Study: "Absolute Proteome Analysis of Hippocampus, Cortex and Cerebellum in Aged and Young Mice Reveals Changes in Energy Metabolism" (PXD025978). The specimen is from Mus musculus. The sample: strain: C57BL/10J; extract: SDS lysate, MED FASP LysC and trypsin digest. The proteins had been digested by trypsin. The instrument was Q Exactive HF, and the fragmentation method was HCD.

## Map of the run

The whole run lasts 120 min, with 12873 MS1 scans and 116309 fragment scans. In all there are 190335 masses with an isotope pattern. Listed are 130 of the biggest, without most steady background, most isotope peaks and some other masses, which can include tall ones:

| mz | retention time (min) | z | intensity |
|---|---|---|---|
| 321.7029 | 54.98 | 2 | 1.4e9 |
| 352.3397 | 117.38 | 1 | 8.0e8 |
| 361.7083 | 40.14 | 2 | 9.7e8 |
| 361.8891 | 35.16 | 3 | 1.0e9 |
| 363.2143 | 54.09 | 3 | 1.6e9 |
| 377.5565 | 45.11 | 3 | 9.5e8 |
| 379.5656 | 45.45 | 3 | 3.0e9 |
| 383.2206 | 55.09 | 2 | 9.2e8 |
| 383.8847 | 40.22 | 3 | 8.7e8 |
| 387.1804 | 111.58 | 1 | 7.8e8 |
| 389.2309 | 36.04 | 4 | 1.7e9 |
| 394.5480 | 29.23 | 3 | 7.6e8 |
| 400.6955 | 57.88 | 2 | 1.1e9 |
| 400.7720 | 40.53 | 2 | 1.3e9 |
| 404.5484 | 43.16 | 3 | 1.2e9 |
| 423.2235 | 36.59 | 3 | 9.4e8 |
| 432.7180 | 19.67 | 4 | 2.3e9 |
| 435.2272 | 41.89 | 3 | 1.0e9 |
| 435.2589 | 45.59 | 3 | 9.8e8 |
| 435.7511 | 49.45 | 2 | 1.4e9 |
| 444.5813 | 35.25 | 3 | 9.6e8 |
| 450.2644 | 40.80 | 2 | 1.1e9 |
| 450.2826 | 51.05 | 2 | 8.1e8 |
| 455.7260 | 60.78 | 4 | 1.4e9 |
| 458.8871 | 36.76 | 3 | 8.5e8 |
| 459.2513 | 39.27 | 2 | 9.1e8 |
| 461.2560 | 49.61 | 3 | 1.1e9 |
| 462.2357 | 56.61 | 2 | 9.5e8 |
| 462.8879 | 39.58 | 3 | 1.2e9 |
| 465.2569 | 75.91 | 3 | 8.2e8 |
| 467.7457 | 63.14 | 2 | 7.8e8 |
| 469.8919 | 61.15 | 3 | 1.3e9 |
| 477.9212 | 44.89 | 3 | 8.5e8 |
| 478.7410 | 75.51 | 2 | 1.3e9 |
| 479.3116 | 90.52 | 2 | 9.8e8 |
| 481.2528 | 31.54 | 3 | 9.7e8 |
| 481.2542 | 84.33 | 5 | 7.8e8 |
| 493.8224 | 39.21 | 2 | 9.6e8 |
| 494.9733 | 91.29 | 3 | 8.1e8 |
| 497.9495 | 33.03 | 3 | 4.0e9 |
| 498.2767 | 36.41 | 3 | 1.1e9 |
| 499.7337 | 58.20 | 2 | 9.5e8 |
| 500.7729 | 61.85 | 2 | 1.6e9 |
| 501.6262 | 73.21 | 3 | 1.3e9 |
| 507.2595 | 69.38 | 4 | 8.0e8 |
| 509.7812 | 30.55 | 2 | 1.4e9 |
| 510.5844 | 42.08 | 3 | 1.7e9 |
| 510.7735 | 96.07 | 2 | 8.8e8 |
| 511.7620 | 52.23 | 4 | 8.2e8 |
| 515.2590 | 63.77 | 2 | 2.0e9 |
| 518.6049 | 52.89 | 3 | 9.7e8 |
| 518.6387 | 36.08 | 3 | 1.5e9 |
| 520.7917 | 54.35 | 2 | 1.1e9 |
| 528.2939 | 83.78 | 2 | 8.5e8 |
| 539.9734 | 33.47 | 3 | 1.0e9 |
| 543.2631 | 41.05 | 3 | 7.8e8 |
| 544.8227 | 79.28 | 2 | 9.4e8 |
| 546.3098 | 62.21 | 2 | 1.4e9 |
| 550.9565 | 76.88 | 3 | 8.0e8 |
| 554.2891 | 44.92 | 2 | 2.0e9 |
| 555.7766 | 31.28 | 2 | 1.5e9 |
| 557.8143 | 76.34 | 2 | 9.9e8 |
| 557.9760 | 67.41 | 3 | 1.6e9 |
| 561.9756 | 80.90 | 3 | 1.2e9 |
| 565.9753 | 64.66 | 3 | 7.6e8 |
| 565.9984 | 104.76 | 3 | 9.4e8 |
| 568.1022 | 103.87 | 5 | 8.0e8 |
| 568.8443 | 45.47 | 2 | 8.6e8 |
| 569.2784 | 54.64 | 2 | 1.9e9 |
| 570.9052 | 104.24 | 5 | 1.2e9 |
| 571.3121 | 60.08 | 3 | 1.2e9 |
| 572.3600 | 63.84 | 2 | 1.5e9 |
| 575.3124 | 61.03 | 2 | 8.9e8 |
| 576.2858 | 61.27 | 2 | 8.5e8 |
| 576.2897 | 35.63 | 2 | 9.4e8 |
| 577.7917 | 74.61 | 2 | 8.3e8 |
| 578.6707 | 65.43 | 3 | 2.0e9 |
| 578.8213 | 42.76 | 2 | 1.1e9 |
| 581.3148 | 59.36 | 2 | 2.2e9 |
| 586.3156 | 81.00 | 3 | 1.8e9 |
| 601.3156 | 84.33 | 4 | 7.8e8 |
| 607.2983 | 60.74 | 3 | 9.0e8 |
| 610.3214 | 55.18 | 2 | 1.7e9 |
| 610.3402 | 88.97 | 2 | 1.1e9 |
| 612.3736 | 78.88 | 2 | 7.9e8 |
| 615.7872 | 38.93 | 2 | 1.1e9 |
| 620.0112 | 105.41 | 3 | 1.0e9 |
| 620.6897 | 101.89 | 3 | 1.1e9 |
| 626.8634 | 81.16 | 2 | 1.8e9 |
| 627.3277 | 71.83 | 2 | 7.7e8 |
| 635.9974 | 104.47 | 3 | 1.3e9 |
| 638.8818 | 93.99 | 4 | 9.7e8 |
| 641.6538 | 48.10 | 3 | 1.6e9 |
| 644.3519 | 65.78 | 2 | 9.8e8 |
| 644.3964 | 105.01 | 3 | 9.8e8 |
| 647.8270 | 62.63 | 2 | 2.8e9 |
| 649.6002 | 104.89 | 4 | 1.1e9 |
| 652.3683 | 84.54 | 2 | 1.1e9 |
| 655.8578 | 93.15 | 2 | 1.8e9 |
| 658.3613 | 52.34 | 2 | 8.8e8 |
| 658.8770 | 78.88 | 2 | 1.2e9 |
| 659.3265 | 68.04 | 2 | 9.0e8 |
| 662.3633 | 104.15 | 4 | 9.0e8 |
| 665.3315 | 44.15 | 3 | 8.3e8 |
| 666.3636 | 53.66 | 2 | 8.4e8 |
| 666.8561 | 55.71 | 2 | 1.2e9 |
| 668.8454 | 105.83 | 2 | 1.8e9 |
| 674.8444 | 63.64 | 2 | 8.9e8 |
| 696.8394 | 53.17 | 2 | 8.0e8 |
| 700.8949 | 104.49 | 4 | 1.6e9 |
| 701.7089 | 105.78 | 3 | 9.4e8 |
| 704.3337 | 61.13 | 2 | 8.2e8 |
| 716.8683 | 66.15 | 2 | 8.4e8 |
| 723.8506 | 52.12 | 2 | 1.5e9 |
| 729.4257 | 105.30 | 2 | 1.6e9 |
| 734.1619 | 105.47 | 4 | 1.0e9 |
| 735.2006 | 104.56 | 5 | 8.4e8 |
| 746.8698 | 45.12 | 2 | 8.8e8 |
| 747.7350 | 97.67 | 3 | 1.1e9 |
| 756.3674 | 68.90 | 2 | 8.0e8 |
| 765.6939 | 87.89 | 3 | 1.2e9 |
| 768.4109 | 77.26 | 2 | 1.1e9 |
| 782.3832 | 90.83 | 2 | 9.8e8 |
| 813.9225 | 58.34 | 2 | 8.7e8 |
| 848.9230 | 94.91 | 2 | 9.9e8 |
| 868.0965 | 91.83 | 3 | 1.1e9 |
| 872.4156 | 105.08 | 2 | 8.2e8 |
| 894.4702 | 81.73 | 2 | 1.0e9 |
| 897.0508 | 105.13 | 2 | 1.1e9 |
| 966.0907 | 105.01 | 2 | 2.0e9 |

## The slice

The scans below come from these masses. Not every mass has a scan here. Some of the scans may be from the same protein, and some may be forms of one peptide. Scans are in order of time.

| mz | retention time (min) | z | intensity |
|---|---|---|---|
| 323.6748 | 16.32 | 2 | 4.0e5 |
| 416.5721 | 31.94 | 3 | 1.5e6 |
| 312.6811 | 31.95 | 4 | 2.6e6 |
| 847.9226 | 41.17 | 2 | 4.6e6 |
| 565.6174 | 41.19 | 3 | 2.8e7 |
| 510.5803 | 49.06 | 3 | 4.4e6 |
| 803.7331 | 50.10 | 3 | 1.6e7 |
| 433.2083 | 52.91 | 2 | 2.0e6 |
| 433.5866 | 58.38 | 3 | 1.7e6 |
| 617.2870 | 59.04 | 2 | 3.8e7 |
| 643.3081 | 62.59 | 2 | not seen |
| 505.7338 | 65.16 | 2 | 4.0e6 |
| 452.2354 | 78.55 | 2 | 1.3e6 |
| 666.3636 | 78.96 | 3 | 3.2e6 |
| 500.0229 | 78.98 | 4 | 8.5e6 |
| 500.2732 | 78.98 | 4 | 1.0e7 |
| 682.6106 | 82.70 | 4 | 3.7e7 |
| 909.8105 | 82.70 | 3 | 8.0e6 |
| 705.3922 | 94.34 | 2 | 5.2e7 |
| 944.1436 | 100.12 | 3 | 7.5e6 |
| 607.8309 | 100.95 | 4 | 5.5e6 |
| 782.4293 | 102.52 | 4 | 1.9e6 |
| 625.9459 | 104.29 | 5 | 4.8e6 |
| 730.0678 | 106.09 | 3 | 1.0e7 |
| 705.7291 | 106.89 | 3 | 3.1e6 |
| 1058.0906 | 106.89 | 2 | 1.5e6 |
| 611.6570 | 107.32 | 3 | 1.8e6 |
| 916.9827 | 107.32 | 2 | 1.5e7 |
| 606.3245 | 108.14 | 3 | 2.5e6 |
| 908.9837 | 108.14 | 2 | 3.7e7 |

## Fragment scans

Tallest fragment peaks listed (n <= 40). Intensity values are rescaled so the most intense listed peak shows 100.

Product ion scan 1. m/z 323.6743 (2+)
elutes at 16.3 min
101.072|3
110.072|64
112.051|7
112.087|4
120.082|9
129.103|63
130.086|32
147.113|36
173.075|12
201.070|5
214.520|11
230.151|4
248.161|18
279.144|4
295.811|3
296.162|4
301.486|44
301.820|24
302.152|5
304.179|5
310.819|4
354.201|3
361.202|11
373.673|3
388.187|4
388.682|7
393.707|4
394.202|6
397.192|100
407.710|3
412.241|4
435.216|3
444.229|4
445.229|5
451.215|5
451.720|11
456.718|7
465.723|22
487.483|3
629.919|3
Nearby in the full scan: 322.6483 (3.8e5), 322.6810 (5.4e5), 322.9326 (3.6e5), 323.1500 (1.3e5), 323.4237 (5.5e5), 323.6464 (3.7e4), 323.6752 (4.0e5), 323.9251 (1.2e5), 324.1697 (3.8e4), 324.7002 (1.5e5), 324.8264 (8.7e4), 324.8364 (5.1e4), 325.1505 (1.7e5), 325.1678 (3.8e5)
Ion assignments: [(361.202, "y(4)")]
Ranking:
- DAVITGA | long shot
- DAVLTGA | long shot
Protein: Cytochrome P450 3A11 (Cyp3a11, Q64459) (or a close relative), if the peptide is right

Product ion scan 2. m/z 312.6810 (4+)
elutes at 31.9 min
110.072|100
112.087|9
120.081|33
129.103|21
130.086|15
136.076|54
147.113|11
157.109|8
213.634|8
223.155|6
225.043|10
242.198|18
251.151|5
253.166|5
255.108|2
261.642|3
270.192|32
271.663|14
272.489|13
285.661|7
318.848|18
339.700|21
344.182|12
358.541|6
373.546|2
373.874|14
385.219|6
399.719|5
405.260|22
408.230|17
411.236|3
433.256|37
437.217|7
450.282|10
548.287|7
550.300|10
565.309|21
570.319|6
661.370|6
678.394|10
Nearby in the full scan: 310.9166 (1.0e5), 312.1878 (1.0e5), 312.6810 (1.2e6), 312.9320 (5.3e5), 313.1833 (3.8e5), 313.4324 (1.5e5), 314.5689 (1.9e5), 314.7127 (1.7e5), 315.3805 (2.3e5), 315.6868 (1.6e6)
Ion assignments: [(147.113, "y(1) +K"), (450.282, "y(3) +RF"), (565.309, "y(4) +D"), (678.394, "y(5) +L"), (339.700, "y(5)++"), (408.230, "y(6)++ +H"), (272.489, "y(6)+++"), (270.192, "b(2) +RL"), (433.256, "b(3) +Y"), (570.319, "b(4) +H"), (285.661, "b(4)++"), (399.719, "b(6)++ +LD"), (318.848, "b(7)+++ +R"), (129.103, "y(1)-H2O"), (130.086, "y(1)-NH3"), (548.287, "y(4)-NH3"), (661.370, "y(5)-NH3"), (253.166, "b(2)-NH3"), (242.198, "a(2)"), (405.260, "a(3)"), (223.155, "internal HL-CO"), (251.151, "internal HL"), (385.219, "internal LDR"), (110.072, "imm. H"), (112.087, "imm. R-NH3"), (120.081, "imm. F"), (136.076, "imm. Y")]
Ranking:
- RLYHLDRFK | near certain
Protein: PH and SEC7 domain-containing protein 3 (Psd3, Q2PFD7)

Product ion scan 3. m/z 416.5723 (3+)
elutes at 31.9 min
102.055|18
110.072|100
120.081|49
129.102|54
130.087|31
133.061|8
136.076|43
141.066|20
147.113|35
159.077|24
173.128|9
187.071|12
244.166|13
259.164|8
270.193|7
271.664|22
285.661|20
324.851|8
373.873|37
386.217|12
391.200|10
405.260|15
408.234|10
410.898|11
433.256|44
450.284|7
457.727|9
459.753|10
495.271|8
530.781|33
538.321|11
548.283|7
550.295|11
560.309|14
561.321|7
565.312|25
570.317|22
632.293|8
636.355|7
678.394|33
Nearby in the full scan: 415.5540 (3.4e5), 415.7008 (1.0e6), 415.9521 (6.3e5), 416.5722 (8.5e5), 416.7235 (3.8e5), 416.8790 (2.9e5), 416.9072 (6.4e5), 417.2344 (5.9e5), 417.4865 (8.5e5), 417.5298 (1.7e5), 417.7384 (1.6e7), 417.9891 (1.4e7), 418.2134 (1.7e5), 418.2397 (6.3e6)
Same neutral mass as scan 2, in a different charge state and at about the same time. Recurring here: that scan's b(3), b(4), b(4)++, y(1), y(3), y(4), y(5) and y(6)++.
Ion assignments: [(147.113, "y(1) +K"), (450.284, "y(3) +RF"), (565.312, "y(4) +D"), (678.394, "y(5) +L"), (408.234, "y(6)++ +H"), (270.193, "b(2) +RL"), (433.256, "b(3) +Y"), (570.317, "b(4) +H"), (285.661, "b(4)++"), (129.102, "y(1)-H2O"), (130.087, "y(1)-NH3"), (548.283, "y(4)-NH3"), (391.200, "b(6)-NH3++"), (405.260, "a(3)"), (410.898, "p-NH3+++"), (110.072, "imm. H"), (120.081, "imm. F"), (136.076, "imm. Y")]
Ranking:
- RLYHLDRFK | near certain
Protein: PH and SEC7 domain-containing protein 3 (Psd3, Q2PFD7)

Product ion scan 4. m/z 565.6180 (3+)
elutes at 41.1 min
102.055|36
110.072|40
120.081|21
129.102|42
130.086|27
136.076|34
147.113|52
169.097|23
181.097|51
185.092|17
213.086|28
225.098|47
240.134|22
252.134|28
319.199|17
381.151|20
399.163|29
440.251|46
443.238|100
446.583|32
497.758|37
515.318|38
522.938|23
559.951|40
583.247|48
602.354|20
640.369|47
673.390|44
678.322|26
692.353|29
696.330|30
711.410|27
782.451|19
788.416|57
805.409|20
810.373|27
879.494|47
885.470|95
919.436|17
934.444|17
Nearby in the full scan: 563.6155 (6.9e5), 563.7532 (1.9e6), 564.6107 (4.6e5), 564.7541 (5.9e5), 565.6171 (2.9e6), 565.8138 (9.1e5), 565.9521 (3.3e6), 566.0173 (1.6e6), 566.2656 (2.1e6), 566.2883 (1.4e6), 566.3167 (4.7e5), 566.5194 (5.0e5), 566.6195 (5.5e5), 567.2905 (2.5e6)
Ion assignments: [(147.113, "y(1) +K"), (319.199, "y(3) +TA"), (515.318, "y(5) +PV"), (602.354, "y(6) +S"), (673.390, "y(7) +A"), (788.416, "y(8) +D"), (885.470, "y(9) +P"), (443.238, "y(9)++"), (692.353, "y(14)++"), (225.098, "b(2) +SH"), (399.163, "b(4) +SS"), (583.247, "b(6) +PS"), (696.330, "b(7) +L"), (810.373, "b(8) +N"), (129.102, "y(1)-H2O"), (130.086, "y(1)-NH3"), (381.151, "b(4)-H2O"), (678.322, "b(7)-H2O"), (185.092, "internal SP"), (213.086, "internal PD"), (110.072, "imm. H")]
Ranking:
- SHSSPSLNPDASPVTAK | near certain
Protein: PH and SEC7 domain-containing protein 3 (Psd3, Q2PFD7)

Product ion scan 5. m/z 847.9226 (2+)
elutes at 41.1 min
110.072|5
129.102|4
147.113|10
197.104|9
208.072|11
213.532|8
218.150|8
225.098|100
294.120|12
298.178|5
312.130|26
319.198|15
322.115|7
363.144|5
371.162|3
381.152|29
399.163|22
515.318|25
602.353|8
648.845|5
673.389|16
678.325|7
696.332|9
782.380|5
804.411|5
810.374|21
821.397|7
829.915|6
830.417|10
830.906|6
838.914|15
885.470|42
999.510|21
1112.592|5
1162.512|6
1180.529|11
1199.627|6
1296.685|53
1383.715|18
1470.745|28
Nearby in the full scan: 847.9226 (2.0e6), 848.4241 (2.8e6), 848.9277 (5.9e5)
Same neutral mass as scan 4, at another charge and at about the same time. Recurring here: scan 4's b(7), b(8), y(1), y(3), y(5), y(6), y(7) and y(9).
Ion assignments: [(147.113, "y(1) +K"), (218.150, "y(2) +A"), (319.198, "y(3) +T"), (515.318, "y(5) +PV"), (602.353, "y(6) +S"), (673.389, "y(7) +A"), (885.470, "y(9) +PD"), (999.510, "y(10) +N"), (1112.592, "y(11) +L"), (1199.627, "y(12) +S"), (1296.685, "y(13) +P"), (648.845, "y(13)++"), (1383.715, "y(14) +S"), (1470.745, "y(15) +S"), (804.411, "y(16)++ +H"), (225.098, "b(2) +SH"), (312.130, "b(3) +S"), (399.163, "b(4) +S"), (696.332, "b(7) +PSL"), (810.374, "b(8) +N"), (1180.529, "b(12)"), (129.102, "y(1)-H2O"), (294.120, "b(3)-H2O"), (381.152, "b(4)-H2O"), (678.325, "b(7)-H2O"), (1162.512, "b(12)-H2O"), (197.104, "a(2)"), (782.380, "a(8)"), (838.914, "p-H2O++"), (298.178, "internal PSL"), (110.072, "imm. H")]
Ranking:
- SHSSPSLNPDASPVTAK | near certain
Protein: PH and SEC7 domain-containing protein 3 (Psd3, Q2PFD7)

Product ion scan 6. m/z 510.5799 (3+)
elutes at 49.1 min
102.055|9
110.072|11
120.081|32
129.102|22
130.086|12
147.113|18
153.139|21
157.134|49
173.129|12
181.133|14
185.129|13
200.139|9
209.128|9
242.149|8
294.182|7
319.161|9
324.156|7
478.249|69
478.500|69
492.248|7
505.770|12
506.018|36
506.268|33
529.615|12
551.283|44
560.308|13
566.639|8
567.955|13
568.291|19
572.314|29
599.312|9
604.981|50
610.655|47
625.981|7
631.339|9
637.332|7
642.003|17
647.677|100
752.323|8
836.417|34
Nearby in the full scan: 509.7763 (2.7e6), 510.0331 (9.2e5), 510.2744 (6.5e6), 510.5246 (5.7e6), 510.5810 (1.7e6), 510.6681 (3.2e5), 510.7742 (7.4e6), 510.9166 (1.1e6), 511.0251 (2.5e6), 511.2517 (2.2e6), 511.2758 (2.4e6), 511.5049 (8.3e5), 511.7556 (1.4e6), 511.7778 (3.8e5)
Ion assignments: [(147.113, "y(1) +K"), (319.161, "y(3) +GD"), (560.308, "y(5) +IQ"), (631.339, "y(6) +A"), (752.323, "b(6)"), (129.102, "y(1)-H2O"), (130.086, "y(1)-NH3"), (102.055, "a(1)"), (110.072, "imm. H"), (120.081, "imm. F")]
Ranking:
- EHLEENFAIQGDK | very likely
Protein: PH and SEC7 domain-containing protein 3 (Psd3, Q2PFD7)

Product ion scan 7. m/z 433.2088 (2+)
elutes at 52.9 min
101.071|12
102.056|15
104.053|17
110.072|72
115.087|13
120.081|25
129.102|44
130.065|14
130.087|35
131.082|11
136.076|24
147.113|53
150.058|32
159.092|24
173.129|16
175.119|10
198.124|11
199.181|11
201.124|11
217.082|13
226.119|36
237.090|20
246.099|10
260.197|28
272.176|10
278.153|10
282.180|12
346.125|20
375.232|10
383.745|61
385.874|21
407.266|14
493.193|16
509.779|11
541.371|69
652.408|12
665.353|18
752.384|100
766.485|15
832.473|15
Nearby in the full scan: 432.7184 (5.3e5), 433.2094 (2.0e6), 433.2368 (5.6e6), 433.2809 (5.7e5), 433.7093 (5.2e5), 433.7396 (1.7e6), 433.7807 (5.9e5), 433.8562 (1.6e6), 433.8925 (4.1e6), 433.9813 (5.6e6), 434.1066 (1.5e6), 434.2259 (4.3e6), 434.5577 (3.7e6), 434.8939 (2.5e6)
Ion assignments: no ion series assigned
Ranking: unassigned

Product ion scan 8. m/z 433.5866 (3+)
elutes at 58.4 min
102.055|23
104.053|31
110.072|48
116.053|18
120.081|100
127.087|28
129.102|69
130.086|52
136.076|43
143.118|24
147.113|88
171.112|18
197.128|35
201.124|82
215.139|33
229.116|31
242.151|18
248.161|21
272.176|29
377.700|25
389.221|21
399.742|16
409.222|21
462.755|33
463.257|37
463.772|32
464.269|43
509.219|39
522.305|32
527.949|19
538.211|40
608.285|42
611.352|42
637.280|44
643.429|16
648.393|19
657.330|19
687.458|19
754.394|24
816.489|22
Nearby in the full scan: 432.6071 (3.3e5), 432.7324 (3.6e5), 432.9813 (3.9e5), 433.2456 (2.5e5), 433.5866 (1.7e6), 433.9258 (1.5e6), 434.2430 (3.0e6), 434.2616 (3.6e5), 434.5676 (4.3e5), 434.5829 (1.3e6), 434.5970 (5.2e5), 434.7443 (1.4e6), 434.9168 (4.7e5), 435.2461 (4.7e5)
Ion assignments: [(147.113, "y(1) +K"), (643.429, "y(5)"), (522.305, "y(9)++"), (129.102, "y(1)-H2O"), (130.086, "y(1)-NH3"), (127.087, "a(2)"), (102.055, "imm. E")]
Ranking:
- GPTSAELLNRLK | very likely
Protein: Pseudouridylate synthase TRUB1 (Trub1, Q8C0D0)

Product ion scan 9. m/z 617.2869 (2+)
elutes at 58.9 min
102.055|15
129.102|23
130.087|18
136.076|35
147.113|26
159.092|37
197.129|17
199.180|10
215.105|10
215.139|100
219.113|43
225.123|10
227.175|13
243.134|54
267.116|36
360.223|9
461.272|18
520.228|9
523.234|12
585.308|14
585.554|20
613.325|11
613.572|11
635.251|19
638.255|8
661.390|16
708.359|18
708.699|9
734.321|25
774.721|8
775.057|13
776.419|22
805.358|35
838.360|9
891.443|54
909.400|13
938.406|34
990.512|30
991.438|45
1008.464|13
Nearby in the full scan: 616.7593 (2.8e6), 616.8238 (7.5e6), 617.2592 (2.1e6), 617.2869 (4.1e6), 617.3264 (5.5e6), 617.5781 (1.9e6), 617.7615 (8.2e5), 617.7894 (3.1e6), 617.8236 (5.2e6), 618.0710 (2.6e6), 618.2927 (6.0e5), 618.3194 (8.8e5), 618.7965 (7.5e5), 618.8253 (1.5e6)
Ion assignments: [(147.113, "y(1) +K"), (520.228, "y(4) +DEE"), (635.251, "y(5) +D"), (734.321, "y(6) +V"), (805.358, "y(7) +A"), (991.438, "y(8) +W"), (243.134, "b(2) +LE"), (129.102, "y(1)-H2O"), (130.087, "y(1)-NH3"), (225.123, "b(2)-H2O"), (215.139, "a(2)"), (215.105, "internal VD"), (102.055, "imm. E"), (159.092, "imm. W")]
Ranking:
- LEWAVDDEEK | near certain
Protein: PH and SEC7 domain-containing protein 3 (Psd3, Q2PFD7)
Probably mixed in: ELVDDSITNVK/2 at m/z 616.82, with y(3) 360.223, y(4) 461.272, y(6) 661.390, y(7) 776.419, y(8) 891.443, y(9) 990.512

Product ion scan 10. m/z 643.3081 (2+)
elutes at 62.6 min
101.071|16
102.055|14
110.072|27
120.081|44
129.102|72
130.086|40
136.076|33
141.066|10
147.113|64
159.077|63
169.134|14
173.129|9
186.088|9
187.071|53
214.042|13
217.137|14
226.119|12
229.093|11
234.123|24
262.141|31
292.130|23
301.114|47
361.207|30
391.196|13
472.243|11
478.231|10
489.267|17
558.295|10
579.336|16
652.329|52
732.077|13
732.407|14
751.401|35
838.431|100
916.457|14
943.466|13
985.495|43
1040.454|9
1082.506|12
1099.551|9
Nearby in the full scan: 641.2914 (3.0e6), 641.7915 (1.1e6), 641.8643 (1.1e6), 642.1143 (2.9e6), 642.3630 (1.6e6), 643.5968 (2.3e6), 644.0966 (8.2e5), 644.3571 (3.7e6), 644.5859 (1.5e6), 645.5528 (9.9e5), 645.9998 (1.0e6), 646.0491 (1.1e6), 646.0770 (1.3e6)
Ion assignments: [(147.113, "y(1) +K"), (262.141, "y(2) +D"), (361.207, "y(3) +V"), (489.267, "y(4) +Q"), (652.329, "y(5) +Y"), (751.401, "y(6) +V"), (838.431, "y(7) +S"), (985.495, "y(8) +F"), (1099.551, "y(9) +N"), (187.071, "b(2) +DA"), (301.114, "b(3) +N"), (129.102, "y(1)-H2O"), (130.086, "y(1)-NH3"), (472.243, "y(4)-NH3"), (1082.506, "y(9)-NH3"), (159.077, "a(2)"), (186.088, "internal AN"), (292.130, "internal YQ"), (391.196, "internal VYQ"), (478.231, "internal SVYQ"), (101.071, "imm. Q"), (120.081, "imm. F"), (136.076, "imm. Y")]
Ranking:
- DANFSVYQVDK | near certain
Protein: PH and SEC7 domain-containing protein 3 (Psd3, Q2PFD7)

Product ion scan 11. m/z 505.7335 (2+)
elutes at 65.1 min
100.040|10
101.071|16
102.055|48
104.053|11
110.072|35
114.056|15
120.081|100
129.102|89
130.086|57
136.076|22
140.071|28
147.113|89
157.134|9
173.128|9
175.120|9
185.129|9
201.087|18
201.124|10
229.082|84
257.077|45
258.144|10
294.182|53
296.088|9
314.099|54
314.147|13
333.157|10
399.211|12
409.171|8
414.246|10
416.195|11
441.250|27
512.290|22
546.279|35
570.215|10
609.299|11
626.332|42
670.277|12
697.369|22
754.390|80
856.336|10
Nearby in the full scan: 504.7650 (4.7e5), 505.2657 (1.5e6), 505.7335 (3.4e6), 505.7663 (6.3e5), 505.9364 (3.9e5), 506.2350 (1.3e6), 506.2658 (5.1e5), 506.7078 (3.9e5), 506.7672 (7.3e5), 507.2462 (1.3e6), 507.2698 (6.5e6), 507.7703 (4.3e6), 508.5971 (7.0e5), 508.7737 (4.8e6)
Ion assignments: no ion series assigned
Ranking: none found

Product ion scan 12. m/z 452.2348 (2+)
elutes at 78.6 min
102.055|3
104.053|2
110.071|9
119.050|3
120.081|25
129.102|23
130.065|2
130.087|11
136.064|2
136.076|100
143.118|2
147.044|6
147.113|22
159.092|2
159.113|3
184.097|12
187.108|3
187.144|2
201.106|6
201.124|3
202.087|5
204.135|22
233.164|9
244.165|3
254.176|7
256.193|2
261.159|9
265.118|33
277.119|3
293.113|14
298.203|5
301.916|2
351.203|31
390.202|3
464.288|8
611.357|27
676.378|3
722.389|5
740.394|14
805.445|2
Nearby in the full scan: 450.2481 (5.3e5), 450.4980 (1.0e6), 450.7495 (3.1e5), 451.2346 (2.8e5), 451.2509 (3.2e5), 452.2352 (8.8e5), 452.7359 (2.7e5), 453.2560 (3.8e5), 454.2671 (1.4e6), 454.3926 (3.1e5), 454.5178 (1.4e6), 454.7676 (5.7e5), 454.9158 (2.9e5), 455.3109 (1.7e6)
Ion assignments: [(147.113, "y(1) +K"), (204.135, "y(2) +G"), (351.203, "y(3) +F"), (464.288, "y(4) +L"), (611.357, "y(5) +F"), (740.394, "y(6) +E"), (293.113, "b(2) +YE"), (129.102, "y(1)-H2O"), (130.087, "y(1)-NH3"), (187.108, "y(2)-NH3"), (722.389, "y(6)-H2O"), (265.118, "a(2)"), (233.164, "internal FL-CO"), (261.159, "internal FL"), (277.119, "internal EF"), (390.202, "internal EFL"), (102.055, "imm. E"), (120.081, "imm. F"), (136.076, "imm. Y")]
Ranking:
- YEFLFGK | near certain
Protein: PH and SEC7 domain-containing protein 3 (Psd3, Q2PFD7)

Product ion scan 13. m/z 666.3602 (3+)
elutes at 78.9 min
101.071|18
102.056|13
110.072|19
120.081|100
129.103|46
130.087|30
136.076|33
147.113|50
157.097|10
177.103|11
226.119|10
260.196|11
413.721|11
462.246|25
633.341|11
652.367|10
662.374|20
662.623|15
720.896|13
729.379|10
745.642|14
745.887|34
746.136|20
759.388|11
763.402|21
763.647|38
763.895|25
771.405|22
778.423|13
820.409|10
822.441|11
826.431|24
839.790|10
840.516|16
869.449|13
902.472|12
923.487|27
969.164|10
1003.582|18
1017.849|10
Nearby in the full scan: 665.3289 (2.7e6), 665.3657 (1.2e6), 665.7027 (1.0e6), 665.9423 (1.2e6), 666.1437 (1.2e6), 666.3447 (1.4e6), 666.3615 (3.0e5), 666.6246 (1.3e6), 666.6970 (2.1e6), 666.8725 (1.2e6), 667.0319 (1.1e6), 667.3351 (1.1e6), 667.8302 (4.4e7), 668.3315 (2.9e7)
Ion assignments: [(147.113, "y(1) +K"), (260.196, "y(2) +I"), (652.367, "y(12)++"), (720.896, "y(13)++ +H"), (771.405, "y(14)++ +T"), (633.341, "y(18)+++"), (157.097, "b(2) +VG"), (869.449, "b(17)++"), (130.087, "y(1)-NH3"), (129.103, "a(2)"), (102.056, "imm. E"), (110.072, "imm. H"), (120.081, "imm. F")]
Ranking:
- VGADLTHVFCAREAAPVIK | very likely
Protein: ATP-dependent (S)-NAD(P)H-hydrate dehydratase (Naxd, Q9CZ42)

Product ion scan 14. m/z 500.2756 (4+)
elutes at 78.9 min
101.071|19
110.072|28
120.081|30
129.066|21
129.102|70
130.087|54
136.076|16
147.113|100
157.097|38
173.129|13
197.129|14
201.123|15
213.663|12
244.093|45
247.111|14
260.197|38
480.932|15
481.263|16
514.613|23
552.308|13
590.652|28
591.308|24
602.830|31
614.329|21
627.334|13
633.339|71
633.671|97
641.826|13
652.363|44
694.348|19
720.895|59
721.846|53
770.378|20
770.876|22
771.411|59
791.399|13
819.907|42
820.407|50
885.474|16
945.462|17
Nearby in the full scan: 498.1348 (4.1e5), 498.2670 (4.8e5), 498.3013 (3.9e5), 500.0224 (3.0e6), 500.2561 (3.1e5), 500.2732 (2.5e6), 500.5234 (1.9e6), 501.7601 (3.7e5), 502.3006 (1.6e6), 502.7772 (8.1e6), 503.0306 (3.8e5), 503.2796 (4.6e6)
Ion assignments: [(147.113, "y(1) +K"), (260.197, "y(2) +I"), (602.830, "y(11)++"), (652.363, "y(12)++ +V"), (720.895, "y(13)++ +H"), (480.932, "y(13)+++"), (771.411, "y(14)++ +T"), (514.613, "y(14)+++"), (552.308, "y(15)+++ +L"), (885.474, "y(16)++ +D"), (590.652, "y(16)+++"), (614.329, "y(17)+++ +A"), (633.339, "y(18)+++ +G"), (157.097, "b(2) +VG"), (694.348, "b(7)"), (819.907, "b(16)++"), (130.087, "y(1)-NH3"), (129.102, "a(2)"), (101.071, "internal GA-CO"), (129.066, "internal GA"), (197.129, "internal PV"), (244.093, "internal GAD"), (110.072, "imm. H"), (120.081, "imm. F"), (481.263, "y(13)+++ iso1"), (633.671, "y(18)+++ iso1"), (820.407, "b(16)++ iso1")]
Ranking:
- VGADLTHVFCAREAAPVIK isolated at M+1 | near certain
Protein: ATP-dependent (S)-NAD(P)H-hydrate dehydratase (Naxd, Q9CZ42)

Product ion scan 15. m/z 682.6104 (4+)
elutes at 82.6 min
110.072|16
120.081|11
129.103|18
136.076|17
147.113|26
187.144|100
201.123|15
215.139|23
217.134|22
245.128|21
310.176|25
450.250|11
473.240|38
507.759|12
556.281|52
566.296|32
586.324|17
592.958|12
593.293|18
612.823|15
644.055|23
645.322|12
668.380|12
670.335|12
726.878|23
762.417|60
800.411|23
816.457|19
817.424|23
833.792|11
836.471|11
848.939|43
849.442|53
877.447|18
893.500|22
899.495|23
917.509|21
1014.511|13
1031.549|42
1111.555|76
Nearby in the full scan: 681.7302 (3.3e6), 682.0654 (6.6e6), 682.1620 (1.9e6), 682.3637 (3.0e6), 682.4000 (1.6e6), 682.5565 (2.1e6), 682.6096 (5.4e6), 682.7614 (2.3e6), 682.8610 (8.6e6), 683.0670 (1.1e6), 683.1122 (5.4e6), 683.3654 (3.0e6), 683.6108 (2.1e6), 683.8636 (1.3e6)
Ion assignments: [(147.113, "y(1) +K"), (310.176, "y(2) +Y"), (762.417, "y(7)"), (877.447, "y(8) +D"), (507.759, "y(9)++ +H"), (1111.555, "y(10) +P"), (556.281, "y(10)++"), (612.823, "y(11)++ +I"), (670.335, "y(12)++ +D"), (726.878, "y(13)++ +L"), (800.411, "y(14)++ +F"), (848.939, "y(15)++ +P"), (566.296, "y(15)+++"), (215.139, "b(2) +TI"), (816.457, "b(8)"), (917.509, "b(9) +T"), (1031.549, "b(10) +N"), (129.103, "y(1)-H2O"), (899.495, "b(9)-H2O"), (450.250, "b(9)-H2O++"), (187.144, "a(2)"), (201.123, "internal IS"), (217.134, "internal PF-CO"), (245.128, "internal PF"), (473.240, "internal PFLD"), (586.324, "internal PFLDI"), (110.072, "imm. H"), (120.081, "imm. F"), (136.076, "imm. Y"), (849.442, "y(15)++ iso1")]
Ranking:
- TISRIGSTTNPFLDIPHDPNAAVYK | near certain
Protein: PH and SEC7 domain-containing protein 3 (Psd3, Q2PFD7)

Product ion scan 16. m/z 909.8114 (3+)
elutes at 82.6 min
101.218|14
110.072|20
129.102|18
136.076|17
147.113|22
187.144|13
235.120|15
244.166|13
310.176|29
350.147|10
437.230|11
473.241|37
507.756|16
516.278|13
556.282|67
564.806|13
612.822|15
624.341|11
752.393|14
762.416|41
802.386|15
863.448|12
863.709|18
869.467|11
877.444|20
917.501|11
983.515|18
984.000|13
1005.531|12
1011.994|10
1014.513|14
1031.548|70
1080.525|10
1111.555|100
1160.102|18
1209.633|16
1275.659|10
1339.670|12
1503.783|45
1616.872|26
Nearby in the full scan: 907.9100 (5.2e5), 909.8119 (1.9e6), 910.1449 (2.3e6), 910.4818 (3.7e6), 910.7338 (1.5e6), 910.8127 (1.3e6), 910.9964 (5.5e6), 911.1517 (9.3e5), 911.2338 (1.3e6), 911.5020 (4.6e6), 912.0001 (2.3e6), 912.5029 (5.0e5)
The same neutral mass as scan 15, at another charge and at about the same time. The peaks in common include that scan's y(1), y(2), y(7), y(8), y(9)++, y(10), y(10)++ and y(11)++.
Ion assignments: [(147.113, "y(1) +K"), (310.176, "y(2) +Y"), (762.416, "y(7)"), (877.444, "y(8) +D"), (1014.513, "y(9) +H"), (507.756, "y(9)++"), (1111.555, "y(10) +P"), (556.282, "y(10)++"), (612.822, "y(11)++ +I"), (1339.670, "y(12) +D"), (917.501, "b(9)"), (1031.548, "b(10) +N"), (516.278, "b(10)++"), (564.806, "b(11)++ +P"), (1275.659, "b(12) +F"), (1503.783, "b(14) +LD"), (752.393, "b(14)++"), (1616.872, "b(15) +I"), (983.515, "b(18)++ +PHD"), (1160.102, "b(22)++"), (1209.633, "b(23)++ +V"), (129.102, "y(1)-H2O"), (187.144, "a(2)"), (235.120, "internal PH"), (350.147, "internal PHD"), (473.241, "internal PFLD"), (110.072, "imm. H"), (136.076, "imm. Y")]
Ranking:
- TISRIGSTTNPFLDIPHDPNAAVYK | near certain
Protein: PH and SEC7 domain-containing protein 3 (Psd3, Q2PFD7)

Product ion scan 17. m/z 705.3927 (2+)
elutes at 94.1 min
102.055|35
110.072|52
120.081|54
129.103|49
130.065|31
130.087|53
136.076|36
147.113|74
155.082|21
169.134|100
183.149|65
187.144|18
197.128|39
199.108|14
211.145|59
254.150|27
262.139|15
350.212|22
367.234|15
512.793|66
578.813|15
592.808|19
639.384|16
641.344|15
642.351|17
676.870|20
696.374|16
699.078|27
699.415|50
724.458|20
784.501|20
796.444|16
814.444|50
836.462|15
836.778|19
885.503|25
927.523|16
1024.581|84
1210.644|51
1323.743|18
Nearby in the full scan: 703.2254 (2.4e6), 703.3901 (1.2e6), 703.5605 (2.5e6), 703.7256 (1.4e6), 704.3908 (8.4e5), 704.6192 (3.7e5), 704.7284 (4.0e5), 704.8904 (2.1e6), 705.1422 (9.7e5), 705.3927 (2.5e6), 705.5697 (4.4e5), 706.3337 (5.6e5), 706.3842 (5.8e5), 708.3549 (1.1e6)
Ion assignments: [(147.113, "y(1) +K"), (641.344, "y(12)++"), (642.351, "b(6)"), (814.444, "b(8) +TA"), (927.523, "b(9) +L"), (129.103, "y(1)-H2O"), (130.087, "y(1)-NH3"), (696.374, "p-H2O++"), (110.072, "imm. H")]
Ranking:
- KLGDLDTALHQAK | likely
Protein: Keratin, type II cytoskeletal 79 (Krt79, Q8VED5) (or a close relative), a common contaminant, if the peptide is right
Probably mixed in: IPVGPETLGRIM(+15.99)NVIGEPIDERGPIK/4 at m/z 704.89, with b(2) 211.145, b(4) 367.234, y(6) 699.415, y(9) 1024.581, y(12) 1323.743

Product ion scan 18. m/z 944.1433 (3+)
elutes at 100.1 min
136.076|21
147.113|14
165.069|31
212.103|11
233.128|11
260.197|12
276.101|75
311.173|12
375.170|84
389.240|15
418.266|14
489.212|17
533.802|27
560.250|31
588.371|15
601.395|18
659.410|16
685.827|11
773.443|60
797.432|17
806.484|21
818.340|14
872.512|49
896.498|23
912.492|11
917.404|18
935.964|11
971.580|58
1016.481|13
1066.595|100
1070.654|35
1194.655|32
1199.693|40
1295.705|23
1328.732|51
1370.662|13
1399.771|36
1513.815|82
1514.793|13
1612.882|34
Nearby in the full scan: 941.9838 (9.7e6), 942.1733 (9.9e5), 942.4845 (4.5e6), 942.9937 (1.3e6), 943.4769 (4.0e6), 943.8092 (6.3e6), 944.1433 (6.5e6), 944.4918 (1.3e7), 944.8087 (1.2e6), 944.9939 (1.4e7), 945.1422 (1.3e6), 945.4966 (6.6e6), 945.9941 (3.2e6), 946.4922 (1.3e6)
Ion assignments: [(147.113, "y(1) +K"), (260.197, "y(2) +L"), (418.266, "y(4) +SA"), (588.371, "y(6) +GI"), (659.410, "y(7) +A"), (806.484, "y(8) +F"), (1066.595, "y(10) +PY"), (533.802, "y(10)++"), (1194.655, "y(12) +GA"), (1295.705, "y(13) +T"), (797.432, "b(8)"), (896.498, "b(9) +V"), (1370.662, "b(14)"), (685.827, "b(14)++"), (136.076, "imm. Y")]
Ranking:
- GQDGRIGIVGGCQEYTGAPYFAGISALK isolated at M+2 | very likely
Protein: ATP-dependent (S)-NAD(P)H-hydrate dehydratase (Naxd, Q9CZ42)

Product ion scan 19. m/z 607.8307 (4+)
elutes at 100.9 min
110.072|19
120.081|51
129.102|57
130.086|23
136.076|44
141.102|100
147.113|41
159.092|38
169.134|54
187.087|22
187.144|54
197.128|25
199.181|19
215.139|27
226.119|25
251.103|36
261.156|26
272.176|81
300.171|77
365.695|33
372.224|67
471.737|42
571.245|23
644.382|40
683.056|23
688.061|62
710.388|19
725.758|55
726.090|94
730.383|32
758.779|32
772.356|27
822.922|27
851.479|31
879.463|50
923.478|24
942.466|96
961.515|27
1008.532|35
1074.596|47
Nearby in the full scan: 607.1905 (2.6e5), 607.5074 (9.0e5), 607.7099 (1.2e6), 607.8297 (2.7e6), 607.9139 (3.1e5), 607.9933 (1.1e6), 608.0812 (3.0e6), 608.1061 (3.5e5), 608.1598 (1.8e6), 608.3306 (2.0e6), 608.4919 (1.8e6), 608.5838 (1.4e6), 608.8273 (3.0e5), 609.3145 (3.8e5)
Ion assignments: [(147.113, "y(1) +K"), (372.224, "y(3) +PQ"), (730.383, "y(6) +SRD"), (365.695, "y(6)++"), (942.466, "y(8) +PD"), (471.737, "y(8)++"), (923.478, "y(16)++"), (1008.532, "y(18)++ +GL"), (710.388, "y(19)+++ +L"), (300.171, "b(2) +IW"), (129.102, "y(1)-H2O"), (130.086, "y(1)-NH3"), (272.176, "a(2)"), (571.245, "internal PDSRD"), (120.081, "imm. F"), (159.092, "imm. W")]
Ranking:
- IWLGLFDARTSLIPDSRDPQK | very likely
Protein: Arf-GAP domain and FG repeat-containing protein 2 (Agfg2, Q80WC7)

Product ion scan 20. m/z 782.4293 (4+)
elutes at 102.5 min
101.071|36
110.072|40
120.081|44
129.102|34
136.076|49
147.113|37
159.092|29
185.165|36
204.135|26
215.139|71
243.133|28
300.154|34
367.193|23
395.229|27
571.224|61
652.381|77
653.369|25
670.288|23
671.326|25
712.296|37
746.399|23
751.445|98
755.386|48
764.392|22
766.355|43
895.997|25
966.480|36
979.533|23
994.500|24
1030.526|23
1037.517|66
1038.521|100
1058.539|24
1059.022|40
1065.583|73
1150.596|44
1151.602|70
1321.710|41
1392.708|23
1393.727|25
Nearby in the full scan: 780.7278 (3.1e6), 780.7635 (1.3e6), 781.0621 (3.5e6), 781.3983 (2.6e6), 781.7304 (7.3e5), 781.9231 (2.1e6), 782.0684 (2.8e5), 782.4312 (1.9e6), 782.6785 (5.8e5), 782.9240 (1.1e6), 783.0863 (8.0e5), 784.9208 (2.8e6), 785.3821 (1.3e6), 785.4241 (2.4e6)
Ion assignments: [(147.113, "y(1) +K"), (671.326, "y(5)"), (1065.583, "y(9)"), (1321.710, "y(11) +QQ"), (746.399, "y(13)++ +VA"), (895.997, "y(15)++ +WL"), (652.381, "b(6)"), (751.445, "b(7) +V"), (129.102, "y(1)-H2O"), (300.154, "internal IDA"), (101.071, "imm. Q"), (110.072, "imm. H"), (136.076, "imm. Y"), (159.092, "imm. W")]
Ranking:
- ARDIPVVIDADGLWLVAQQPALIHSYHK isolated at M+1 | very likely
Protein: ATP-dependent (S)-NAD(P)H-hydrate dehydratase (Naxd, Q9CZ42)

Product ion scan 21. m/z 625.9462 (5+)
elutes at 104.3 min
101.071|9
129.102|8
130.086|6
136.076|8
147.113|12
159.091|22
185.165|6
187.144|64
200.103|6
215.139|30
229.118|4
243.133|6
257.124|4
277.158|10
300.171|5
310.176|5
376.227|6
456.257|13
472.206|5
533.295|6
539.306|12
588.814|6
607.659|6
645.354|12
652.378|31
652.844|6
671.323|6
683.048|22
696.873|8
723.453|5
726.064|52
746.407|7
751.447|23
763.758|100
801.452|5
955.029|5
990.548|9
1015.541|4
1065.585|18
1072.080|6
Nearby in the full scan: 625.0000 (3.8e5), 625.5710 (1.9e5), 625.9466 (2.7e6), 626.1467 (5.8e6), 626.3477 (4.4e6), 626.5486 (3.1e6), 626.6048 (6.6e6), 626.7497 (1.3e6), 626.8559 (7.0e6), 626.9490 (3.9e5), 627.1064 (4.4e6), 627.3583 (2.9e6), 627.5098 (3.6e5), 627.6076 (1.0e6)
Ion assignments: [(147.113, "y(1) +K"), (671.323, "y(5)"), (1065.585, "y(9)"), (533.295, "y(9)++"), (696.873, "y(12)++ +AQQ"), (746.407, "y(13)++ +V"), (456.257, "b(4)"), (277.158, "b(5)++ +P"), (652.378, "b(6) +V"), (751.447, "b(7) +V"), (376.227, "b(7)++"), (129.102, "y(1)-H2O"), (130.086, "y(1)-NH3"), (588.814, "y(10)-NH3++"), (652.844, "y(11)-NH3++"), (723.453, "a(7)"), (101.071, "imm. Q"), (136.076, "imm. Y"), (159.091, "imm. W")]
Ranking:
- ARDIPVVIDADGLWLVAQQPALIHSYHK | very likely
Protein: ATP-dependent (S)-NAD(P)H-hydrate dehydratase (Naxd, Q9CZ42)

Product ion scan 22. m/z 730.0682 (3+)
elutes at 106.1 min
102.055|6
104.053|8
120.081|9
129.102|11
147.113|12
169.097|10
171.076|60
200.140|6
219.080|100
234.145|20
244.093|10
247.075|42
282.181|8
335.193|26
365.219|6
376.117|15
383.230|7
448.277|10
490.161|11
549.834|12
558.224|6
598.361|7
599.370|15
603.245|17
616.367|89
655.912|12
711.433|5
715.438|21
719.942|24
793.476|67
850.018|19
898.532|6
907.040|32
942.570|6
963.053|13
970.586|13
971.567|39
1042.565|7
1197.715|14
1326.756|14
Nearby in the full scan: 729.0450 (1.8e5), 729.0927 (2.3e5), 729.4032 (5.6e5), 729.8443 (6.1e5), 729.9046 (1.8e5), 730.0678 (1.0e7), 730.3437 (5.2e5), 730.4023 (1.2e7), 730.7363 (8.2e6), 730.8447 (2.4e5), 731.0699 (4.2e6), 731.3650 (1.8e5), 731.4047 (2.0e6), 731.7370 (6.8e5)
Ion assignments: [(147.113, "y(1) +K"), (234.145, "y(2) +S"), (335.193, "y(3) +T"), (448.277, "y(4) +L"), (616.367, "y(6) +PA"), (715.438, "y(7) +V"), (942.570, "y(9) +NI"), (549.834, "y(10)++ +R"), (599.370, "y(11)++ +V"), (655.912, "y(12)++ +L"), (719.942, "y(13)++ +Q"), (793.476, "y(14)++ +F"), (850.018, "y(15)++ +L"), (907.040, "y(16)++ +N"), (971.567, "y(17)++ +E"), (247.075, "b(2) +DM"), (376.117, "b(3) +E"), (490.161, "b(4) +N"), (603.245, "b(5) +L"), (129.102, "y(1)-H2O"), (598.361, "y(6)-H2O"), (711.433, "y(13)-NH3++"), (898.532, "y(16)-NH3++"), (963.053, "y(17)-NH3++"), (219.080, "a(2)"), (169.097, "internal PA"), (244.093, "internal EN"), (282.181, "internal PAL"), (383.230, "internal PALT"), (102.055, "imm. E"), (104.053, "imm. M"), (120.081, "imm. F")]
Ranking:
- DMENLFQLVRNIVPALTSK | near certain
Protein: ATP-dependent (S)-NAD(P)H-hydrate dehydratase (Naxd, Q9CZ42)

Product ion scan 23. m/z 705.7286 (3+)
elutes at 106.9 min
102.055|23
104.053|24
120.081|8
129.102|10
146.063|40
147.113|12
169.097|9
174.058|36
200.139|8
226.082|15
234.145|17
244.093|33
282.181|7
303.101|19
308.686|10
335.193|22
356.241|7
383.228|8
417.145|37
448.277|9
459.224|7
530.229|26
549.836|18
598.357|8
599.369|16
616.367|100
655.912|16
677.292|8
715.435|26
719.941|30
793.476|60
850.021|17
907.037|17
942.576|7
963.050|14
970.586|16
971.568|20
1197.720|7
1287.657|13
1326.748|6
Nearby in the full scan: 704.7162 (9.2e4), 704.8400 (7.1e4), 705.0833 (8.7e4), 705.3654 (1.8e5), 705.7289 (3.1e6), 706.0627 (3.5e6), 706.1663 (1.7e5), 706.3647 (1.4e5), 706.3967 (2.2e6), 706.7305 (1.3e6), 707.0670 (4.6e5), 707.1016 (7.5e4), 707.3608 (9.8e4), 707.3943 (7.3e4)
Compared with scan 22, the neutral mass is about 73.02 Da lighter. The peaks in common include that scan's y(10)++, y(11)++, y(12)++, y(13)++, y(14)++, y(15)++, y(16)++ and y(17)++. Moved by the same mass: scan 22's b(2) to 174.058 (b(1) here), b(3) to 303.101 (b(2) here), b(4) to 417.145 (b(3) here), b(5) to 530.229 (b(4) here).
Ion assignments: [(147.113, "y(1) +K"), (234.145, "y(2) +S"), (335.193, "y(3) +T"), (448.277, "y(4) +L"), (616.367, "y(6) +PA"), (308.686, "y(6)++"), (715.435, "y(7) +V"), (549.836, "y(10)++ +RNI"), (599.369, "y(11)++ +V"), (655.912, "y(12)++ +L"), (719.941, "y(13)++ +Q"), (793.476, "y(14)++ +F"), (850.021, "y(15)++ +L"), (907.037, "y(16)++ +N"), (971.568, "y(17)++ +E"), (174.058, "b(1) +(+42.01)-M"), (303.101, "b(2) +E"), (417.145, "b(3) +N"), (530.229, "b(4) +L"), (677.292, "b(5) +F"), (1287.657, "b(10)"), (129.102, "y(1)-H2O"), (598.357, "y(6)-H2O"), (963.050, "y(17)-NH3++"), (146.063, "a(1)"), (169.097, "internal PA"), (226.082, "internal EN-H2O"), (244.093, "internal EN"), (282.181, "internal PAL"), (383.228, "internal PALT"), (102.055, "imm. E"), (104.053, "imm. M"), (120.081, "imm. F")]
Ranking:
- (+42.01)-MENLFQLVRNIVPALTSK | near certain
Protein: ATP-dependent (S)-NAD(P)H-hydrate dehydratase (Naxd, Q9CZ42)

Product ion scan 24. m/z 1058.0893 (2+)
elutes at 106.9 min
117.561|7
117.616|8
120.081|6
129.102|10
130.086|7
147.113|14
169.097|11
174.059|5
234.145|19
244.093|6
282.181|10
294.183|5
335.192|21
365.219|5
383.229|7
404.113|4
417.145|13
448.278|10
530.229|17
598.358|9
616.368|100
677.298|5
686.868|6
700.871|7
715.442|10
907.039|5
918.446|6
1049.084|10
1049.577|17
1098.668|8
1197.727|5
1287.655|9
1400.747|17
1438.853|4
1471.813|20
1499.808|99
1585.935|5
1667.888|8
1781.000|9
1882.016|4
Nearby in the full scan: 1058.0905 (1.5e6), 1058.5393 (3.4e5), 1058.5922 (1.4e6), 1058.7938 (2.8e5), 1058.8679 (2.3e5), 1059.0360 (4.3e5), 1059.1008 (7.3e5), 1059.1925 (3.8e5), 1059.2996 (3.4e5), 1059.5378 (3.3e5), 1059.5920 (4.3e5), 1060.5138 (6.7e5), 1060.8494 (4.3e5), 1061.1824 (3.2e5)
The same neutral mass as scan 23, at another charge and at about the same time. Recurring here: that scan's b(10), y(1), y(2), y(3), y(4), y(6), y(7) and y(16)++.
Ion assignments: [(147.113, "y(1) +K"), (234.145, "y(2) +S"), (335.192, "y(3) +T"), (448.278, "y(4) +L"), (616.368, "y(6) +PA"), (715.442, "y(7) +V"), (1098.668, "y(10) +RNI"), (1197.727, "y(11) +V"), (1585.935, "y(14) +FQL"), (907.039, "y(16)++ +NL"), (174.059, "b(1) +(+42.01)-M"), (417.145, "b(3) +EN"), (530.229, "b(4) +L"), (677.298, "b(5) +F"), (918.446, "b(7) +QL"), (1287.655, "b(10) +VRN"), (1400.747, "b(11) +I"), (700.871, "b(11)++"), (1499.808, "b(12) +V"), (1667.888, "b(14) +PA"), (1781.000, "b(15) +L"), (1882.016, "b(16) +T"), (129.102, "y(1)-H2O"), (130.086, "y(1)-NH3"), (598.358, "y(6)-H2O"), (1471.813, "a(12)"), (1049.084, "p-H2O++"), (1049.577, "p-NH3++"), (169.097, "internal PA"), (244.093, "internal EN"), (282.181, "internal PAL"), (383.229, "internal PALT"), (120.081, "imm. F")]
Ranking:
- (+42.01)-MENLFQLVRNIVPALTSK | near certain
Protein: ATP-dependent (S)-NAD(P)H-hydrate dehydratase (Naxd, Q9CZ42)

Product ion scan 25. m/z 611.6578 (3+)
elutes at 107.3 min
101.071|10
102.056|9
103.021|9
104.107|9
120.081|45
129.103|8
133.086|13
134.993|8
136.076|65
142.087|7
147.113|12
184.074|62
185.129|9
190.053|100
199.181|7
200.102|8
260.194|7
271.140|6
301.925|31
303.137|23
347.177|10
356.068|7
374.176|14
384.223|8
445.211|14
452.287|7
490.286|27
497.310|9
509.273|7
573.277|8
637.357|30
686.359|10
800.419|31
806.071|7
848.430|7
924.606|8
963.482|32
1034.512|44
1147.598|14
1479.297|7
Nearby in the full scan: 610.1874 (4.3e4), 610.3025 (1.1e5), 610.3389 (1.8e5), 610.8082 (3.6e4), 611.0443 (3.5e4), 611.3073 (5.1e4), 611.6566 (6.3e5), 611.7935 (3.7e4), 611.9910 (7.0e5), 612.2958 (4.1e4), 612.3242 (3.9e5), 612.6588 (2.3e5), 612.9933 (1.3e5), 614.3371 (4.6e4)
Ion assignments: [(147.113, "y(1) +K"), (260.194, "y(2) +L"), (490.286, "y(4) +TE"), (637.357, "y(5) +F"), (800.419, "y(6) +Y"), (963.482, "y(7) +Y"), (1034.512, "y(8) +A"), (1147.598, "y(9) +L"), (190.053, "b(1) +(+42.01)-M(+15.99)"), (303.137, "b(2) +I"), (374.176, "b(3) +A"), (445.211, "b(4) +A"), (573.277, "b(5) +Q"), (686.359, "b(6) +L"), (129.103, "y(1)-H2O"), (509.273, "b(5)-CH4SO"), (185.129, "internal IA"), (200.102, "internal AQ"), (271.140, "internal AAQ"), (384.223, "internal IAAQ"), (101.071, "imm. Q"), (102.056, "imm. E"), (120.081, "imm. F"), (136.076, "imm. Y")]
Ranking:
- (+42.01)-M(+15.99)IAAQLLAYYFTELK | near certain
Protein: Isoform HK1 of Hexokinase-1 (Hk1, P17710-3) (or a close relative)

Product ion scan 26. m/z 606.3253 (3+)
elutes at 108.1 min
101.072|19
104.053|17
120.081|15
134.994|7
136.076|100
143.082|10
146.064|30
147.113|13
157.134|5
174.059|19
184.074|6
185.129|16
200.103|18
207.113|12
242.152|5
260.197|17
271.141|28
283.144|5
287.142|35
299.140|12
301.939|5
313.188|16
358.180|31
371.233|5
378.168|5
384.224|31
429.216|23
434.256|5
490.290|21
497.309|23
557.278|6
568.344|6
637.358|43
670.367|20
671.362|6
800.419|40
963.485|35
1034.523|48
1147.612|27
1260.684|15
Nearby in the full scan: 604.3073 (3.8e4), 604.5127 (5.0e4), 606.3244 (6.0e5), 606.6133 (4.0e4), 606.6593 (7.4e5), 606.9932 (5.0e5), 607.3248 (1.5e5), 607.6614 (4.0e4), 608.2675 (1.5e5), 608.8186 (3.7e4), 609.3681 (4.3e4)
Compared with scan 25, this peptide measures about 16.00 Da lighter. The peaks in common include scan 25's y(1), y(2), y(4), y(5), y(6), y(7), y(8) and y(9). Moved by the same mass: scan 25's b(1) to 174.059, b(2) to 287.142, b(3) to 358.180, b(4) to 429.216, b(5) to 557.278.
Ion assignments: [(147.113, "y(1) +K"), (260.197, "y(2) +L"), (490.290, "y(4) +TE"), (637.358, "y(5) +F"), (800.419, "y(6) +Y"), (963.485, "y(7) +Y"), (1034.523, "y(8) +A"), (1147.612, "y(9) +L"), (1260.684, "y(10) +L"), (174.059, "b(1) +(+42.01)-M"), (287.142, "b(2) +I"), (358.180, "b(3) +A"), (429.216, "b(4) +A"), (557.278, "b(5) +Q"), (670.367, "b(6) +L"), (371.233, "y(3)-H2O"), (146.064, "a(1)"), (143.082, "internal AA"), (157.134, "internal IA-CO"), (185.129, "internal IA"), (200.103, "internal AQ"), (242.152, "internal QL"), (271.141, "internal AAQ"), (313.188, "internal AQL"), (378.168, "internal FTE"), (384.224, "internal IAAQ"), (101.072, "imm. Q"), (104.053, "imm. M"), (120.081, "imm. F"), (136.076, "imm. Y")]
Ranking:
- (+42.01)-MIAAQLLAYYFTELK | near certain
Protein: Isoform HK1 of Hexokinase-1 (Hk1, P17710-3) (or a close relative)

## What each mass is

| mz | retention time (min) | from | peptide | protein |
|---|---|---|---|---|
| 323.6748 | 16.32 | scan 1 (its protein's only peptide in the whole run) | DAVITGA (only a guess) | Cyp3a11 (or a close relative), if the peptide is right (rests on one peptide) |
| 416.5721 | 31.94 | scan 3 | RLYHLDRFK | Psd3 |
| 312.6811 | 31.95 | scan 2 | RLYHLDRFK | Psd3 |
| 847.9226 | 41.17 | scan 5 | SHSSPSLNPDASPVTAK | Psd3 |
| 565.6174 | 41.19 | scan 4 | SHSSPSLNPDASPVTAK | Psd3 |
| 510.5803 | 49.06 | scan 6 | EHLEENFAIQGDK | Psd3 |
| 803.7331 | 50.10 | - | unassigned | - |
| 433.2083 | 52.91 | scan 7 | unassigned | - |
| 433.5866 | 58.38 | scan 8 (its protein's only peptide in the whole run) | GPTSAELLNRLK | Trub1 (rests on one peptide) |
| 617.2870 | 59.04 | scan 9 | LEWAVDDEEK | Psd3 |
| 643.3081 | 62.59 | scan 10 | DANFSVYQVDK | Psd3 |
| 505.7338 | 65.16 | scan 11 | unassigned | - |
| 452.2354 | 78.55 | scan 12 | YEFLFGK | Psd3 |
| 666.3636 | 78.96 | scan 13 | VGADLTHVFCAREAAPVIK | Naxd |
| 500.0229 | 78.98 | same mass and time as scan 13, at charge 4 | VGADLTHVFCAREAAPVIK | Naxd |
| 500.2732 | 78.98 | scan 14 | VGADLTHVFCAREAAPVIK isolated at M+1 | Naxd |
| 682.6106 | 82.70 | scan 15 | TISRIGSTTNPFLDIPHDPNAAVYK | Psd3 |
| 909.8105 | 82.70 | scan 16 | TISRIGSTTNPFLDIPHDPNAAVYK | Psd3 |
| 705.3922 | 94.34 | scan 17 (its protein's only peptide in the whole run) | KLGDLDTALHQAK (uncertain) | Krt79 (or a close relative), a contaminant, if the peptide is right (rests on one peptide) |
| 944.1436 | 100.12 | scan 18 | GQDGRIGIVGGCQEYTGAPYFAGISALK isolated at M+2 | Naxd |
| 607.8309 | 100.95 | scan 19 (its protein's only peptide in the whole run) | IWLGLFDARTSLIPDSRDPQK | Agfg2 (rests on one peptide) |
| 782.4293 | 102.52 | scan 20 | ARDIPVVIDADGLWLVAQQPALIHSYHK isolated at M+1 | Naxd |
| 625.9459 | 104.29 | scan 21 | ARDIPVVIDADGLWLVAQQPALIHSYHK | Naxd |
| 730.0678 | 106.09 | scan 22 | DMENLFQLVRNIVPALTSK | Naxd |
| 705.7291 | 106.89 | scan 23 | (+42.01)-MENLFQLVRNIVPALTSK | Naxd |
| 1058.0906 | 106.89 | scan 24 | (+42.01)-MENLFQLVRNIVPALTSK | Naxd |
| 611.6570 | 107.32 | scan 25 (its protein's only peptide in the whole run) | (+42.01)-M(+15.99)IAAQLLAYYFTELK | Hk1 (or a close relative) (rests on one peptide) |
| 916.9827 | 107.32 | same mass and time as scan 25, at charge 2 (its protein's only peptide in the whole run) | (+42.01)-M(+15.99)IAAQLLAYYFTELK | Hk1 (or a close relative) (rests on one peptide) |
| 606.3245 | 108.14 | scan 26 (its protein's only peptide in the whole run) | (+42.01)-MIAAQLLAYYFTELK | Hk1 (or a close relative) (rests on one peptide) |
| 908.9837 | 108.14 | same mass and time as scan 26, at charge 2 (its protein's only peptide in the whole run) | (+42.01)-MIAAQLLAYYFTELK | Hk1 (or a close relative) (rests on one peptide) |

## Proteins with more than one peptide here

- Scans 2, 3, 4, 5, 6, 9, 10, 12, 15 and 16: 7 peptides of PH and SEC7 domain-containing protein 3 (Psd3, Q2PFD7). These scans cover residues 29-35, 155-165, 385-397, 580-588, 725-734, 753-777 and 998-1014 of its 1037 residues.
- Scans 13, 14, 18, 20, 21, 22, 23 and 24: 5 peptides of ATP-dependent (S)-NAD(P)H-hydrate dehydratase (Naxd, Q9CZ42). These scans cover residues 45-63, 67-113 and 169-196 of its 343 residues.